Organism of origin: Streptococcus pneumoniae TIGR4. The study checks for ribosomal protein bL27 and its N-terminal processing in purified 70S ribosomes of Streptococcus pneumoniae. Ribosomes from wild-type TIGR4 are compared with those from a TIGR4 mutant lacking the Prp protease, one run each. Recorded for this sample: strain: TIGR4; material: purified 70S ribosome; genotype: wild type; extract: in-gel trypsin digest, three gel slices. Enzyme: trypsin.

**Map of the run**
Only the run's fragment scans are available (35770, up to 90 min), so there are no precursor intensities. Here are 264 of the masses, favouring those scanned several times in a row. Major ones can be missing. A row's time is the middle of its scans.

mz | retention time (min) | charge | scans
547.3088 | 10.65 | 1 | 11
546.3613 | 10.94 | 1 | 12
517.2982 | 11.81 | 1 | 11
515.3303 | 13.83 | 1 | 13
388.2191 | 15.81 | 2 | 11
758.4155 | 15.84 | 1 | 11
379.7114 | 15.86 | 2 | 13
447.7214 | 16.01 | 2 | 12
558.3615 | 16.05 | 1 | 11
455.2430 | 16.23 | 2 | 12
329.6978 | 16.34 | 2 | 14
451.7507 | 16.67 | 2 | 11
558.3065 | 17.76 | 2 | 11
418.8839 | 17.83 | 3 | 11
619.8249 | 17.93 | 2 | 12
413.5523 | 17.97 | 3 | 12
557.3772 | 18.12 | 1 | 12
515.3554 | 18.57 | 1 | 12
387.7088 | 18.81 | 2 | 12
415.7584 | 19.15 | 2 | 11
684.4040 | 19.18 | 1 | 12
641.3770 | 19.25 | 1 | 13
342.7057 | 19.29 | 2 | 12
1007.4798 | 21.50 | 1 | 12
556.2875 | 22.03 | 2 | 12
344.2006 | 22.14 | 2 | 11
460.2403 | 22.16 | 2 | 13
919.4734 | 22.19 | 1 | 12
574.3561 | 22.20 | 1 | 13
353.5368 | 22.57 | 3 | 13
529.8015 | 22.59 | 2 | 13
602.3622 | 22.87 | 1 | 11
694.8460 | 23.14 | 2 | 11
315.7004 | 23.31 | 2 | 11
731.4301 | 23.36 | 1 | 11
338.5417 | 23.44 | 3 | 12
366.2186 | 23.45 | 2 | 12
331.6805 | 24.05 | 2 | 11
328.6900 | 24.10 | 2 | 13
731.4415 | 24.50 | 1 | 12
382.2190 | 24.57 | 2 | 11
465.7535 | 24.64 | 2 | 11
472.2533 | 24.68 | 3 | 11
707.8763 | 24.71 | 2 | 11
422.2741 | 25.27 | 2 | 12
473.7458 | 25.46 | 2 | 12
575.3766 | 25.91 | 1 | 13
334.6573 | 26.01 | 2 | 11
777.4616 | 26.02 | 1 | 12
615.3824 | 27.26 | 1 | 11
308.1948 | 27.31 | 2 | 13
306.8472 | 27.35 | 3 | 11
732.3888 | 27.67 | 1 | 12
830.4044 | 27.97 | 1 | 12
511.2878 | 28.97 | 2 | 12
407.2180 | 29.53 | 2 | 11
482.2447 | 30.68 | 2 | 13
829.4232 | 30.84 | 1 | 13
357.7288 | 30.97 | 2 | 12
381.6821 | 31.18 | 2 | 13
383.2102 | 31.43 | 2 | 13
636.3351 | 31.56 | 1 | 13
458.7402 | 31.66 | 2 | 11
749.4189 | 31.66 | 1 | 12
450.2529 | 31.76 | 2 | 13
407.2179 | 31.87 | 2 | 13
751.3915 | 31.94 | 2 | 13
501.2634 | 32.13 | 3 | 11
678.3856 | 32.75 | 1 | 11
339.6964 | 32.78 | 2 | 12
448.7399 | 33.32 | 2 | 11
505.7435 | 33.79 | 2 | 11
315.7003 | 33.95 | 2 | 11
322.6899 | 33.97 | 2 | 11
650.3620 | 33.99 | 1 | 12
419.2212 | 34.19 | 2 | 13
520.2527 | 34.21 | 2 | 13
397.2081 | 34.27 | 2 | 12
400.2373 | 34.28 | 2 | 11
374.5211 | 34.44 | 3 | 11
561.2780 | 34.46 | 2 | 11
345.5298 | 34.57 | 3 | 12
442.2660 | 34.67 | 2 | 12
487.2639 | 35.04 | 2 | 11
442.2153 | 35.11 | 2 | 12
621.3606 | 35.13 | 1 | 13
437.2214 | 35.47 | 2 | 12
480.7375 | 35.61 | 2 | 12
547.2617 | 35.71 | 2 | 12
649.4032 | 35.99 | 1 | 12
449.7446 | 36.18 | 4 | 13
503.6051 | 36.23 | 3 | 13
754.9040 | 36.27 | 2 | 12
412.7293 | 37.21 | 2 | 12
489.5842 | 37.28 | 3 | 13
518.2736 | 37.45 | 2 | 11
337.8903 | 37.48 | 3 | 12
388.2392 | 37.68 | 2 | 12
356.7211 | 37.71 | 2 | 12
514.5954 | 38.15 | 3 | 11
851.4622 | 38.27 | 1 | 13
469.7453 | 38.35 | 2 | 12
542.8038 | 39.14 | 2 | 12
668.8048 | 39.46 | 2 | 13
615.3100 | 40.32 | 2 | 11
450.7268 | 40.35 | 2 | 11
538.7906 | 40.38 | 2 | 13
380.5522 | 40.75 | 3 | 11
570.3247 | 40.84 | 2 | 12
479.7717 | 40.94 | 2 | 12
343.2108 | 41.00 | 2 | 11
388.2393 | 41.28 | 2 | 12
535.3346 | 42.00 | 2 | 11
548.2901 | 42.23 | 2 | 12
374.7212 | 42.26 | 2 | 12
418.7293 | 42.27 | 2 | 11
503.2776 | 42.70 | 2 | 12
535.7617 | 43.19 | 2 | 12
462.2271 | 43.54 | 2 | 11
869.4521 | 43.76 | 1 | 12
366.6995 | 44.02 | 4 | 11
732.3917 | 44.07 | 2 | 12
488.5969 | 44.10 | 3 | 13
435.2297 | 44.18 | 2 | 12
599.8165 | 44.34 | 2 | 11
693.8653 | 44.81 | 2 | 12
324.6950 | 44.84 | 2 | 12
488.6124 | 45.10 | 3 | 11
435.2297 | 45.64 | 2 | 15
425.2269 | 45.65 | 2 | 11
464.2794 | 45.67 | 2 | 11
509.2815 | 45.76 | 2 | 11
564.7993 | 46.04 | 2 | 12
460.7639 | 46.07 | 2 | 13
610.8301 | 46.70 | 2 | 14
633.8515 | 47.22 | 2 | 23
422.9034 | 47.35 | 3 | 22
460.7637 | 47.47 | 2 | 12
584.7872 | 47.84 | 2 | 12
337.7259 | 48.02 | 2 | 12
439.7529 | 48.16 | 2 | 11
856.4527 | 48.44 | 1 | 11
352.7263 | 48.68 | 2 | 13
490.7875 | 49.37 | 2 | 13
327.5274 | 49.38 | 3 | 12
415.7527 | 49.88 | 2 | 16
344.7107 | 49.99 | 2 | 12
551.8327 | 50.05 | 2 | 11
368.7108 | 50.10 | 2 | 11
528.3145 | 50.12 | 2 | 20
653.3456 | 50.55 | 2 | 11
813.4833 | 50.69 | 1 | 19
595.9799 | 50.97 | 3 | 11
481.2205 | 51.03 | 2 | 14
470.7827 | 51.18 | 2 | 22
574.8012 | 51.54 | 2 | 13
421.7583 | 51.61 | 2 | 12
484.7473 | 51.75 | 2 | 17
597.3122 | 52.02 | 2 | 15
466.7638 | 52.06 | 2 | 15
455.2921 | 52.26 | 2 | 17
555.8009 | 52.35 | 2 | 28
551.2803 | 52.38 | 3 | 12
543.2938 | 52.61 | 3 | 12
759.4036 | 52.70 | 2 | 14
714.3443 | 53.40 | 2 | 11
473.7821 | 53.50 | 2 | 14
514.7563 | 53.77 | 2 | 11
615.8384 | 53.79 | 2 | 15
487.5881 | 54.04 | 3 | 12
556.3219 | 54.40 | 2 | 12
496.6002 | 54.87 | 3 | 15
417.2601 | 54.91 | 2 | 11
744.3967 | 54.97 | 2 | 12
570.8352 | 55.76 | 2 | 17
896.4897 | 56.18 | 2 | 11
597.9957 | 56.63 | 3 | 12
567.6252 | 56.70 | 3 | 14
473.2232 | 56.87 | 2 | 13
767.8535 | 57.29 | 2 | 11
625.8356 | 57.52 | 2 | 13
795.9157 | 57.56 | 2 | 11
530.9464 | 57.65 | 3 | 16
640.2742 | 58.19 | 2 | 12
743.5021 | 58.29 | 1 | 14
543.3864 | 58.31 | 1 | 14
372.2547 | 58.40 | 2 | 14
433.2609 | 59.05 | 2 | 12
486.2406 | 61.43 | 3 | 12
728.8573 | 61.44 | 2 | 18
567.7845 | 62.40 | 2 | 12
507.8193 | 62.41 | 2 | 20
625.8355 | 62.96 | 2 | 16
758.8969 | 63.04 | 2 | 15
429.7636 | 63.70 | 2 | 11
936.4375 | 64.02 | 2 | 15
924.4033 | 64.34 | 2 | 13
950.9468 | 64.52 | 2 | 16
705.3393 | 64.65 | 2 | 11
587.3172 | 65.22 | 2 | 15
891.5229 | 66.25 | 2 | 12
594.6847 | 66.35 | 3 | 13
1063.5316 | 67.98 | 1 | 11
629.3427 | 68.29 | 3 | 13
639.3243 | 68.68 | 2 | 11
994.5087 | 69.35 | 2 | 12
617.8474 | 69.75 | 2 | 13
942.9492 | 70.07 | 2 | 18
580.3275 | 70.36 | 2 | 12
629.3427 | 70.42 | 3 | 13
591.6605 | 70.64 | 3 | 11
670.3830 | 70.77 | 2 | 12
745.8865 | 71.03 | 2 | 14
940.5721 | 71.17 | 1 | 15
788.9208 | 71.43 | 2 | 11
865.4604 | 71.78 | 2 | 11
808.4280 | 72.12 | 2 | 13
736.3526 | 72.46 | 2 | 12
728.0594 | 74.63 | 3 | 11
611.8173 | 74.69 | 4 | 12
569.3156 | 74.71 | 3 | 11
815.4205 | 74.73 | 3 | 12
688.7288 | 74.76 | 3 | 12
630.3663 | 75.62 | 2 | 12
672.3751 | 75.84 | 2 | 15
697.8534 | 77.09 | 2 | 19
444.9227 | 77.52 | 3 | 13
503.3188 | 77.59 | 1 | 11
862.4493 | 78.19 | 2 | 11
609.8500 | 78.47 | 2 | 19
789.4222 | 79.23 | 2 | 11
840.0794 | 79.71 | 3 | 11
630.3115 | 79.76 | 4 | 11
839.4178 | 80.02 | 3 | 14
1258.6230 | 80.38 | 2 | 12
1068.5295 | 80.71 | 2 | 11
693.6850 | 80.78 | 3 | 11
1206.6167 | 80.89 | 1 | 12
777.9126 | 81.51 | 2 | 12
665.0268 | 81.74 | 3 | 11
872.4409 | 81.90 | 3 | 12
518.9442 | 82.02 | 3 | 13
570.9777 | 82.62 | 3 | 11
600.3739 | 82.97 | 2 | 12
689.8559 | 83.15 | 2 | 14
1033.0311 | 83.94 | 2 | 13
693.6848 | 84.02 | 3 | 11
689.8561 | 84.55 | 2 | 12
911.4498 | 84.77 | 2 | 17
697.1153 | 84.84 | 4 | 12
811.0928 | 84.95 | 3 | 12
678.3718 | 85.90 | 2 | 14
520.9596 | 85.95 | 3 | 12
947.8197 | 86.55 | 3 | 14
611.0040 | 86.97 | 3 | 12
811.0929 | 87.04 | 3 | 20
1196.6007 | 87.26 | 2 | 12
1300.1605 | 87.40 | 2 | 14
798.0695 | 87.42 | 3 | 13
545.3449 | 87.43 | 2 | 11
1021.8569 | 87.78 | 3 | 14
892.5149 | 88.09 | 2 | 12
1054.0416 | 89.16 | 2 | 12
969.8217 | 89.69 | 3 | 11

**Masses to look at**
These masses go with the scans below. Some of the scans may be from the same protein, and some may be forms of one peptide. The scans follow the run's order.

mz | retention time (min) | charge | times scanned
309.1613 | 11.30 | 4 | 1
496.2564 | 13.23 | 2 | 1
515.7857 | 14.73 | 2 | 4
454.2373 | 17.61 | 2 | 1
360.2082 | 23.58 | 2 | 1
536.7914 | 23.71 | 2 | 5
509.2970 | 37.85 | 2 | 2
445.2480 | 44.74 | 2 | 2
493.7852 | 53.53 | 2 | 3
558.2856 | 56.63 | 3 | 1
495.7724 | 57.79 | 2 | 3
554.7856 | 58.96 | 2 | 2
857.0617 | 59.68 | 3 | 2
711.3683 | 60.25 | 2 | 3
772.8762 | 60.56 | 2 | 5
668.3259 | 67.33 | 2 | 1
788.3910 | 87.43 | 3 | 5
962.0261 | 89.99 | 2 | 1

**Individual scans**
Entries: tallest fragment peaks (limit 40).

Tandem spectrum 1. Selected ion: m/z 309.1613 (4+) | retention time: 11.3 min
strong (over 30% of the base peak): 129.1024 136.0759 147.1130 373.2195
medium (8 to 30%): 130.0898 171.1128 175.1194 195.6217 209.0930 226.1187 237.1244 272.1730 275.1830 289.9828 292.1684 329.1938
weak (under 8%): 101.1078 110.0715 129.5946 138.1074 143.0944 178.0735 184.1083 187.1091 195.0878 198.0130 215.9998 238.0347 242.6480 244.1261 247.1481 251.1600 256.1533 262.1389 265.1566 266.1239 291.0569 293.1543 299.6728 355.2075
Shortlist: no reliable match

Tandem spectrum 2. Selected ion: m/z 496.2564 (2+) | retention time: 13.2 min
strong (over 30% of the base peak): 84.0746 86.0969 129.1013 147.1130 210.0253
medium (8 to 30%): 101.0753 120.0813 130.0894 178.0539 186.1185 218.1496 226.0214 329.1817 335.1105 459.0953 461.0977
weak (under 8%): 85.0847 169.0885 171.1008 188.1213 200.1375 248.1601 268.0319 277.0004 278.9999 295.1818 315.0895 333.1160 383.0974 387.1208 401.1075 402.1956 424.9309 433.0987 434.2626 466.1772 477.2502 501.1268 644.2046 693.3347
Shortlist:
1) LGQSGDVSTK, probability 90%
Source protein: Band 7 domain-containing protein (SP_2132, A0A0H2US28)
Interpreted peaks: 86.10 is L/I immonium; 129.10 is y1-H2O; 147.11 is y1; 248.16 is y2; 402.20 is y8-H2O 2+; 434.26 is y4; 693.33 is y7

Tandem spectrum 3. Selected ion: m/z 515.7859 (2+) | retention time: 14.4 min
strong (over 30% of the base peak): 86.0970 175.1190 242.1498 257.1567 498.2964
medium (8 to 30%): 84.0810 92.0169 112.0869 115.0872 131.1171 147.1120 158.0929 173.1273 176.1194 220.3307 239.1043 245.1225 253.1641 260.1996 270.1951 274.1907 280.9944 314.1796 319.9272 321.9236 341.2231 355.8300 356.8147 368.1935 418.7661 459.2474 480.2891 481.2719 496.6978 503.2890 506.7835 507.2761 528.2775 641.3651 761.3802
Shortlist:
1) IREEIQSR, probability 98%
Source protein: Band 7 domain-containing protein (SP_2132, A0A0H2US28)
Interpreted peaks: 86.10 is L/I immonium; 112.09 is R-NH3 immonium; 158.09 is y1-NH3; 175.12 is y1; 242.15 is int. IQ; 245.12 is y2-NH3; 253.16 is b2-NH3; 270.20 is b2; 459.25 is y7 2+; 503.29 is y4; 506.78 is parent-H2O 2+; 507.28 is parent-NH3 2+; 528.28 is b4; 641.37 is b5; 761.38 is y6

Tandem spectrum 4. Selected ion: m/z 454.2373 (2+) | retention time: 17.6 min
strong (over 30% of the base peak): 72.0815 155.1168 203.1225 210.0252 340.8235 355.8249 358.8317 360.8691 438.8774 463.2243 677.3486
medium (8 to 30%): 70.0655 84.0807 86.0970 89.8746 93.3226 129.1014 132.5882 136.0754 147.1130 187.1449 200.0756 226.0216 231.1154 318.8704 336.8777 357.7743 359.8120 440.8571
Shortlist:
1) VMTLSNSR, probability 30%
2) anything else, probability 70%
Source protein: Band 7 domain-containing protein (SP_2132, A0A0H2US28), if the peptide is right
Interpreted peaks: 72.08 is V immonium; 86.10 is L/I immonium; 203.12 is a2; 231.12 is b2; 463.22 is y4; 677.35 is y6

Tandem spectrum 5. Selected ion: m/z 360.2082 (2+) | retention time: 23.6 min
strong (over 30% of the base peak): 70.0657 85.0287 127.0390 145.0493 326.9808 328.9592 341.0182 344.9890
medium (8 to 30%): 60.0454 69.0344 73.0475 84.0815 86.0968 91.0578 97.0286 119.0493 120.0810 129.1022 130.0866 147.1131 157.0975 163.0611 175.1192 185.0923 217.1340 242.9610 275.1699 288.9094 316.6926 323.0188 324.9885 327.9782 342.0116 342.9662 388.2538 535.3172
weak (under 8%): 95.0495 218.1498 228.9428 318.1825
Shortlist:
1) SPFLGAK, probability 99%
Source protein: Band 7 domain-containing protein (SP_2132, A0A0H2US28)
Interpreted peaks: 60.05 is a1; 70.07 is P immonium; 84.08 is K-NH3 immonium; 86.10 is L/I immonium; 120.08 is F immonium; 129.10 is y1-H2O; 130.09 is y1-NH3; 147.11 is y1; 157.10 is a2; 185.09 is b2; 218.15 is y2; 275.17 is y3; 316.69 is y6 2+; 318.18 is int. FLG; 388.25 is y4; 535.32 is y5

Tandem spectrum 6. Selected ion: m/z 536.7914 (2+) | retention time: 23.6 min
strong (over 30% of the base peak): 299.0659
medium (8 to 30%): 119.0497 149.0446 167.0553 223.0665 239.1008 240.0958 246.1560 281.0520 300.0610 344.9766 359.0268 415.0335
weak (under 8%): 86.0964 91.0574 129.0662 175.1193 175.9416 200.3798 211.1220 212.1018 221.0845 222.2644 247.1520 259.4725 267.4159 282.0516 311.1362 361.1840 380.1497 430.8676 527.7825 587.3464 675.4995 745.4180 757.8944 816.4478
Shortlist:
1) QQASAIIDAR, probability 99%
Source protein: Band 7 domain-containing protein (SP_2132, A0A0H2US28)
Interpreted peaks: 86.10 is L/I immonium; 175.12 is y1; 240.10 is b2-NH3; 246.16 is y2; 311.14 is b3-NH3; 361.18 is y3; 527.78 is parent-H2O 2+; 587.35 is y5; 745.42 is y7; 816.45 is y8

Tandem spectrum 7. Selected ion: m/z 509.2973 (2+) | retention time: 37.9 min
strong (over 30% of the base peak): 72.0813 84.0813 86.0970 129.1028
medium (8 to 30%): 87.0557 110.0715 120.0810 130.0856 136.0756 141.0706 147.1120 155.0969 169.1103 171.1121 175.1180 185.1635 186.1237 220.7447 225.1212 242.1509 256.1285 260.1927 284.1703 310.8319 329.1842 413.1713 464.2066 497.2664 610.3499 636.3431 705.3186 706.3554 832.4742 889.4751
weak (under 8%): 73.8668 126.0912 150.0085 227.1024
Shortlist:
1) KGPVTNFVR, probability 98%
Source protein: Phosphate transport system permease protein PstA (SP_1398, A0A0H2UQJ8)
Interpreted peaks: 72.08 is V immonium; 84.08 is K-NH3 immonium; 87.06 is N immonium; 120.08 is F immonium; 175.12 is y1; 186.12 is b2; 242.15 is b5 2+; 636.34 is y5; 832.47 is y7; 889.48 is y8

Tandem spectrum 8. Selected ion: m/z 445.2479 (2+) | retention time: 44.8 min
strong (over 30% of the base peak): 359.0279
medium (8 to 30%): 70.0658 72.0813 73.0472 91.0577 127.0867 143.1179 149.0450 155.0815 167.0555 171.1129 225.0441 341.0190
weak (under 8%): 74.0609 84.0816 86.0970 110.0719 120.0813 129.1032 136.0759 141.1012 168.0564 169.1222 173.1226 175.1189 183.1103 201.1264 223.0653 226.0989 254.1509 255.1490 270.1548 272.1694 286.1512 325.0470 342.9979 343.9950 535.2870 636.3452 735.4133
Shortlist:
1) GPVTNFVR, probability 90%
Source protein: Phosphate transport system permease protein PstA (SP_1398, A0A0H2UQJ8)
Interpreted peaks: 70.07 is P immonium; 72.08 is V immonium; 74.06 is T immonium; 120.08 is F immonium; 127.09 is a2; 155.08 is b2; 175.12 is y1; 254.15 is b3; 636.35 is y5; 735.41 is y6

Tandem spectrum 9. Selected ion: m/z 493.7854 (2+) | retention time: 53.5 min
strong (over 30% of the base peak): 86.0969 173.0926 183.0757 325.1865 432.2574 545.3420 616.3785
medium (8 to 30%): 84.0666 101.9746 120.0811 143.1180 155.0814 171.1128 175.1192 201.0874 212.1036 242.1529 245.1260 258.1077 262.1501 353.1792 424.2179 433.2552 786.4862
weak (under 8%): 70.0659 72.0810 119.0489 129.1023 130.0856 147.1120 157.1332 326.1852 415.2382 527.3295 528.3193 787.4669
Shortlist:
1) EAGLALGISR, probability 99%
Source protein: Phosphate transport system permease protein PstA (SP_1398, A0A0H2UQJ8)
Interpreted peaks: 86.10 is L/I immonium; 143.12 is int. GL-CO; 171.11 is int. GL; 173.09 is a2; 175.12 is y1; 183.08 is b2-H2O; 201.09 is b2; 245.13 is y2-NH3; 258.11 is b3; 262.15 is y2; 353.18 is b4-H2O; 424.22 is b5-H2O; 432.26 is y4; 527.33 is y5-H2O; 528.32 is y5-NH3; 545.34 is y5; 616.38 is y6; 786.49 is y8

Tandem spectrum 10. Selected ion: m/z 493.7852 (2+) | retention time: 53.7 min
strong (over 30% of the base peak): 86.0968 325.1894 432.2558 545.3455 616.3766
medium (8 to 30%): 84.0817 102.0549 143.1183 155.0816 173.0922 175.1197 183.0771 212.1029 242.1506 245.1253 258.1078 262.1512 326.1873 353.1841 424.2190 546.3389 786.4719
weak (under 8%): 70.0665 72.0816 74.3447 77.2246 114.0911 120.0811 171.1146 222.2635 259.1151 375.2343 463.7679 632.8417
Same precursor as scan 9 and at about the same time. The peaks in common include scan 9's b3, y1, y2, y4, y5 and y6.
Shortlist:
1) EAGLALGISR, probability 99%
Source protein: Phosphate transport system permease protein PstA (SP_1398, A0A0H2UQJ8)
Interpreted peaks: 86.10 is L/I immonium; 102.05 is a1; 173.09 is a2; 175.12 is y1; 183.08 is b2-H2O; 242.15 is int. AGL; 245.13 is y2-NH3; 258.11 is b3; 262.15 is y2; 353.18 is b4-H2O; 375.23 is y3; 424.22 is b5-H2O; 432.26 is y4; 545.35 is y5; 616.38 is y6

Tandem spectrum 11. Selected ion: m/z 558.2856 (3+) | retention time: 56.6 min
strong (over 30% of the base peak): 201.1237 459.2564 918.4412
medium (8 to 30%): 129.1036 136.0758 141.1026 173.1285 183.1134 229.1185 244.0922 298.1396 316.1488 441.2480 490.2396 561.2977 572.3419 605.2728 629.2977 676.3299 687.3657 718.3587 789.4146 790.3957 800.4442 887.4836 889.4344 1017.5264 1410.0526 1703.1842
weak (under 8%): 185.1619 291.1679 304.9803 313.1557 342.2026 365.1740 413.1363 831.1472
Shortlist:
1) LNEGELVELDEERK, probability 90%
Source protein: Band 7 domain-containing protein (SP_2132, A0A0H2US28)
Interpreted peaks: 129.10 is y1-H2O; 561.30 is y4; 676.33 is y5; 789.41 is y6; 1017.53 is y8
Likely interfering peptide: DLSIDIPAGSK/2 at m/z 558.30, with 229.12 is b2; 291.17 is y3; 459.26 is y5; 572.34 is y6; 687.37 is y7; 887.48 is y9

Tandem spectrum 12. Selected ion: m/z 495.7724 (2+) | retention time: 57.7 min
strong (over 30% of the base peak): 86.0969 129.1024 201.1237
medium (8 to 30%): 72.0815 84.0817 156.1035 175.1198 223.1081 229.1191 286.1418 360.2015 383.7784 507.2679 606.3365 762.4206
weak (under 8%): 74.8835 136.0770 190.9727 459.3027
Shortlist:
1) DIGVVFGQR, probability 99%
Source protein: ABC transporter, ATP-binding protein (SP_0636, A0A0H2UP49)
Interpreted peaks: 72.08 is V immonium; 86.10 is L/I immonium; 175.12 is y1; 201.12 is a2; 229.12 is b2; 286.14 is b3; 360.20 is y3; 507.27 is y4; 606.34 is y5; 762.42 is y7

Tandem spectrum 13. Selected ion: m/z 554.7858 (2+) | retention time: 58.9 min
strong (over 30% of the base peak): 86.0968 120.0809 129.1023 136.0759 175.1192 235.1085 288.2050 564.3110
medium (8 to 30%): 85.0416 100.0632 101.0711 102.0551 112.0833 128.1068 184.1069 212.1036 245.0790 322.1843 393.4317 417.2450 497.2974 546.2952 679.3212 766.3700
Shortlist:
1) QTLSDFEIR, probability 99%
Source protein: ABC transporter, ATP-binding protein (SP_0636, A0A0H2UP49)
Interpreted peaks: 86.10 is L/I immonium; 101.07 is a1; 102.06 is E immonium; 120.08 is F immonium; 175.12 is y1; 212.10 is b2-H2O; 288.21 is y2; 417.25 is y3; 546.30 is y4-H2O; 564.31 is y4; 766.37 is y6

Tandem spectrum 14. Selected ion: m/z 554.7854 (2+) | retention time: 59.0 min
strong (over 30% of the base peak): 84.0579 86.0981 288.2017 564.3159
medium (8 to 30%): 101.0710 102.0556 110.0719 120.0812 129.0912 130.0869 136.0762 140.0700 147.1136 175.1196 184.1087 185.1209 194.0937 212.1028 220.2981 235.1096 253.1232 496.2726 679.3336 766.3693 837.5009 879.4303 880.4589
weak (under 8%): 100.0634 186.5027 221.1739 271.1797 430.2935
Same precursor as scan 13 and at about the same time. Recurring here: scan 13's y1, y2, y4 and y6.
Shortlist:
1) QTLSDFEIR, probability 99%
Source protein: ABC transporter, ATP-binding protein (SP_0636, A0A0H2UP49)
Interpreted peaks: 86.10 is L/I immonium; 101.07 is a1; 102.06 is E immonium; 120.08 is F immonium; 175.12 is y1; 212.10 is b2-H2O; 271.18 is y2-NH3; 288.20 is y2; 564.32 is y4; 679.33 is y5; 766.37 is y6

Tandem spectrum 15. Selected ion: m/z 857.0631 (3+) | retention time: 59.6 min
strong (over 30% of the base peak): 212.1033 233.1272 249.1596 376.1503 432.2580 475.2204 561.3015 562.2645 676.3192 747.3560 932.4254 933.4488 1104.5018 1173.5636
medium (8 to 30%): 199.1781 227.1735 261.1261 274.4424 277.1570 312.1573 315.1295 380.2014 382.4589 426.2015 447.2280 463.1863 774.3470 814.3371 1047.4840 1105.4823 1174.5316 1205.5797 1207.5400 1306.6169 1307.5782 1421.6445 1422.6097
Shortlist:
1) IYPYDVSPNVDTTGDGQADEGSLR, probability 90%
Source protein: Band 7 domain-containing protein (SP_2132, A0A0H2US28)
Interpreted peaks: 212.10 is int. PN; 233.13 is int. YP-CO; 249.16 is a2; 261.13 is int. YP; 277.16 is b2; 315.13 is int. QAD; 376.15 is int. PYD; 426.20 is int. PNVD; 432.26 is y4; 475.22 is int. PYDV; 561.30 is y5; 676.32 is y6; 747.36 is y7; 932.43 is y9; 1047.48 is y10; 1104.50 is y11

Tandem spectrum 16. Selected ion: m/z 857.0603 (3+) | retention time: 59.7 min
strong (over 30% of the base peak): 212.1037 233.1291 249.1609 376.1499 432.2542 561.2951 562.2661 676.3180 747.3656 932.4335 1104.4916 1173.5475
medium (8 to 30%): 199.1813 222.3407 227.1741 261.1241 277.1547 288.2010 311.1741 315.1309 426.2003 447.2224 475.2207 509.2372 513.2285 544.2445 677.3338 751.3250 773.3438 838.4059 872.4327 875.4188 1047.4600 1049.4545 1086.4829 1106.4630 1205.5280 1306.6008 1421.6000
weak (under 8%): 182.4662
Same precursor as scan 15 and at about the same time. The peaks in common include that scan's b2, y4, y5, y6, y7, y9 and y11.
Shortlist:
1) IYPYDVSPNVDTTGDGQADEGSLR, probability 99%
Source protein: Band 7 domain-containing protein (SP_2132, A0A0H2US28)
Interpreted peaks: 212.10 is int. PN; 233.13 is int. YP-CO; 249.16 is a2; 261.12 is int. YP; 277.15 is b2; 288.20 is y2; 376.15 is int. PYD; 432.25 is y4; 544.24 is y11-NH3 2+; 561.30 is y5; 676.32 is y6; 747.37 is y7; 838.41 is b7; 875.42 is y8; 932.43 is y9; 1047.46 is y10; 1086.48 is y11-H2O; 1104.49 is y11; 1205.53 is y12; 1306.60 is y13; 1421.60 is y14

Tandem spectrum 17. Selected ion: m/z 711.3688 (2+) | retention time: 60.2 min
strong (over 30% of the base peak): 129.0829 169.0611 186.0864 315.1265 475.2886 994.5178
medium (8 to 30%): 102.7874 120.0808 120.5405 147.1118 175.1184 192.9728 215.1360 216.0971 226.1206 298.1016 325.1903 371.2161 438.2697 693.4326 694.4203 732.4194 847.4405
Shortlist:
1) GQEIFDGTVSQLK, probability 99%
Source protein: ABC transporter, ATP-binding protein (SP_0636, A0A0H2UP49)
Interpreted peaks: 120.08 is F immonium; 147.11 is y1; 169.06 is b2-NH3; 186.09 is b2; 216.10 is int. SQ; 298.10 is b3-NH3; 315.13 is b3; 475.29 is y4; 732.42 is y7; 847.44 is y8; 994.52 is y9

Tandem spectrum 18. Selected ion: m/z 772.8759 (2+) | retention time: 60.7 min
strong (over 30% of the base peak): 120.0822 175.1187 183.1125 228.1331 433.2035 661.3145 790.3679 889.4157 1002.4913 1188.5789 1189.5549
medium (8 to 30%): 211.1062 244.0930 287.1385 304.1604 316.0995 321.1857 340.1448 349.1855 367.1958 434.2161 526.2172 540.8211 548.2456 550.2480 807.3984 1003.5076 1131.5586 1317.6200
Relative to scan 11, this peptide measures about 128.10 Da lighter. Shifted by that mass: that scan's y4 to 433.20 (y3 here), y6 to 661.31 (y5 here), y8 to 889.42 (y7 here).
Shortlist:
1) LNEGELVELDEER, probability 99%
Source protein: Band 7 domain-containing protein (SP_2132, A0A0H2US28)
Interpreted peaks: 175.12 is y1; 211.11 is b2-NH3; 228.13 is b2; 244.09 is int. NE; 287.14 is y2-NH3; 304.16 is y2; 340.14 is b3-NH3; 433.20 is y3; 526.22 is b5-NH3; 661.31 is y5; 790.37 is y6; 889.42 is y7; 1002.49 is y8; 1131.56 is y9; 1188.58 is y10; 1317.62 is y11

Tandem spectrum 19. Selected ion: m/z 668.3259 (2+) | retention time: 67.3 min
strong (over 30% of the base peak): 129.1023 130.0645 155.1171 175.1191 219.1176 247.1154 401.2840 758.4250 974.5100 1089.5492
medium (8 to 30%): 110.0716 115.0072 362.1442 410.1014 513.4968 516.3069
Shortlist:
1) M[+15.9949]VDTDIEDIIR, probability 99%
Source protein: ABC transporter, ATP-binding protein (SP_0636, A0A0H2UP49)
Interpreted peaks: 175.12 is y1; 219.12 is a2; 247.12 is b2; 362.14 is b3; 401.28 is y3; 516.31 is y4; 974.51 is y8; 1089.55 is y9

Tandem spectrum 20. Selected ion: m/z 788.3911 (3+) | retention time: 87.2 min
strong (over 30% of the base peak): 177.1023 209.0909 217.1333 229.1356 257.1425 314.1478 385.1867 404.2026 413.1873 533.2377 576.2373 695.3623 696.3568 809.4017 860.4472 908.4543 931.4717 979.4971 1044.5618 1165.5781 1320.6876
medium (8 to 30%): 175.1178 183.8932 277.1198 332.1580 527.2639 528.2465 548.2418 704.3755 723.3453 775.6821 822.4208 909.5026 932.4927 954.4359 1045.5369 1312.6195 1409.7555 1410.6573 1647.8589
Shortlist:
1) EPGFYFVNPFSVAVNPANHTR, probability 90%
Source protein: Band 7 domain-containing protein (SP_2132, A0A0H2US28)
Interpreted peaks: 175.12 is y1; 209.09 is b2-H2O; 314.15 is int. PFS-H2O; 332.16 is int. PFS; 413.19 is b4-H2O; 527.26 is y4; 576.24 is b5-H2O; 695.36 is y6; 696.36 is y13-H2O 2+; 809.40 is y7; 908.45 is y8; 954.44 is b8; 979.50 is y9; 1409.76 is y13

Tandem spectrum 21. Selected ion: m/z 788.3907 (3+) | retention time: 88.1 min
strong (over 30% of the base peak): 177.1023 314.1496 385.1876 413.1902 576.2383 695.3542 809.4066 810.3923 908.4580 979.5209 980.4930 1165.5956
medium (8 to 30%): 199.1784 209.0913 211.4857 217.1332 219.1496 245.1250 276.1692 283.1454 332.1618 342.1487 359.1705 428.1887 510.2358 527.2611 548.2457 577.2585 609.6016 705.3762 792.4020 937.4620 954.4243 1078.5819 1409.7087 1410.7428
Same precursor as scan 20. The peaks in common include that scan's b8, y4, y6, y7 and y8.
Shortlist:
1) EPGFYFVNPFSVAVNPANHTR, probability 90%
Source protein: Band 7 domain-containing protein (SP_2132, A0A0H2US28)
Interpreted peaks: 209.09 is b2-H2O; 217.13 is int. PF-CO; 245.13 is int. PF; 276.17 is y2; 359.17 is int. NPF; 413.19 is b4-H2O; 510.24 is y4-NH3; 527.26 is y4; 576.24 is b5-H2O; 695.35 is y6; 705.38 is y13 2+; 809.41 is y7; 908.46 is y8; 954.42 is b8; 979.52 is y9; 1078.58 is y10; 1165.60 is y11; 1409.71 is y13

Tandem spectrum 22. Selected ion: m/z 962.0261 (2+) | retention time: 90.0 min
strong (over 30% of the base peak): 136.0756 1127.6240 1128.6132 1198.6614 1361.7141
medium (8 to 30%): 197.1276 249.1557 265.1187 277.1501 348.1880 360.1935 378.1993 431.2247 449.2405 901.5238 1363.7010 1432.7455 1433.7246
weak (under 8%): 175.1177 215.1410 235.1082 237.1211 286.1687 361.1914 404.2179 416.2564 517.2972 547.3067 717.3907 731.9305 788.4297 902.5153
Shortlist:
1) ITYLAYAPEIAAVMLQR, probability 99%
Source protein: Band 7 domain-containing protein (SP_2132, A0A0H2US28)
Interpreted peaks: 136.08 is Y immonium; 175.12 is y1; 197.13 is b2-H2O; 215.14 is b2; 235.11 is int. AY; 237.12 is int. TY-CO; 249.16 is int. YL-CO; 265.12 is int. TY; 277.15 is int. YL; 348.19 is int. YLA; 360.19 is b3-H2O; 378.20 is b3; 416.26 is y3; 547.31 is y4; 717.39 is y6; 788.43 is y7; 901.52 is y8; 1127.62 is y10; 1198.66 is y11; 1361.71 is y12; 1432.75 is y13

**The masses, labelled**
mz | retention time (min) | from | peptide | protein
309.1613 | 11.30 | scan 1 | unassigned | -
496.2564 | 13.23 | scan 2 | LGQSGDVSTK | Band 7 domain-containing protein (A0A0H2US28)
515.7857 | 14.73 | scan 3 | IREEIQSR | Band 7 domain-containing protein (A0A0H2US28)
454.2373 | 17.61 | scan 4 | VMTLSNSR (only a guess) | Band 7 domain-containing protein (A0A0H2US28), if the peptide is right
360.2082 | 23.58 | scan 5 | SPFLGAK | Band 7 domain-containing protein (A0A0H2US28)
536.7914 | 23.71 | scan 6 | QQASAIIDAR | Band 7 domain-containing protein (A0A0H2US28)
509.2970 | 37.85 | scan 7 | KGPVTNFVR | Phosphate transport system permease protein PstA (A0A0H2UQJ8)
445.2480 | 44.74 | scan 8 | GPVTNFVR | Phosphate transport system permease protein PstA (A0A0H2UQJ8)
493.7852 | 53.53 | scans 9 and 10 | EAGLALGISR | Phosphate transport system permease protein PstA (A0A0H2UQJ8)
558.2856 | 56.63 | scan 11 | LNEGELVELDEERK | Band 7 domain-containing protein (A0A0H2US28)
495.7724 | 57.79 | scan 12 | DIGVVFGQR | ABC transporter, ATP-binding protein (A0A0H2UP49)
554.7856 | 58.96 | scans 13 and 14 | QTLSDFEIR | ABC transporter, ATP-binding protein (A0A0H2UP49)
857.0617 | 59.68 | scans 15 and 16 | IYPYDVSPNVDTTGDGQADEGSLR | Band 7 domain-containing protein (A0A0H2US28)
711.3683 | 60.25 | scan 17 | GQEIFDGTVSQLK | ABC transporter, ATP-binding protein (A0A0H2UP49)
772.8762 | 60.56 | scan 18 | LNEGELVELDEER | Band 7 domain-containing protein (A0A0H2US28)
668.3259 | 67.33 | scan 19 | M[+15.9949]VDTDIEDIIR | ABC transporter, ATP-binding protein (A0A0H2UP49)
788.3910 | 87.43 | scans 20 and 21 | EPGFYFVNPFSVAVNPANHTR | Band 7 domain-containing protein (A0A0H2US28)
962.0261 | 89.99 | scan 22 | ITYLAYAPEIAAVMLQR | Band 7 domain-containing protein (A0A0H2US28)

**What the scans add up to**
- Scans 2, 3, 5, 6, 11, 15, 16, 18, 20, 21 and 22: 9 peptides of Band 7 domain-containing protein (SP_2132, A0A0H2US28). These scans cover residues 82-119, 198-221, 231-238, 251-277 and 295-308 of its 335 residues. Scan 4 may belong here too.
- Scans 7, 8, 9 and 10: 3 peptides of Phosphate transport system permease protein PstA (SP_1398, A0A0H2UQJ8). These scans cover residues 93-101 and 165-174 of its 294 residues.
- Scans 12, 13, 14, 17 and 19: 4 peptides of ABC transporter, ATP-binding protein (SP_0636, A0A0H2UP49). These scans cover residues 98-106, 233-245, 301-309 and 313-323 of its 330 residues.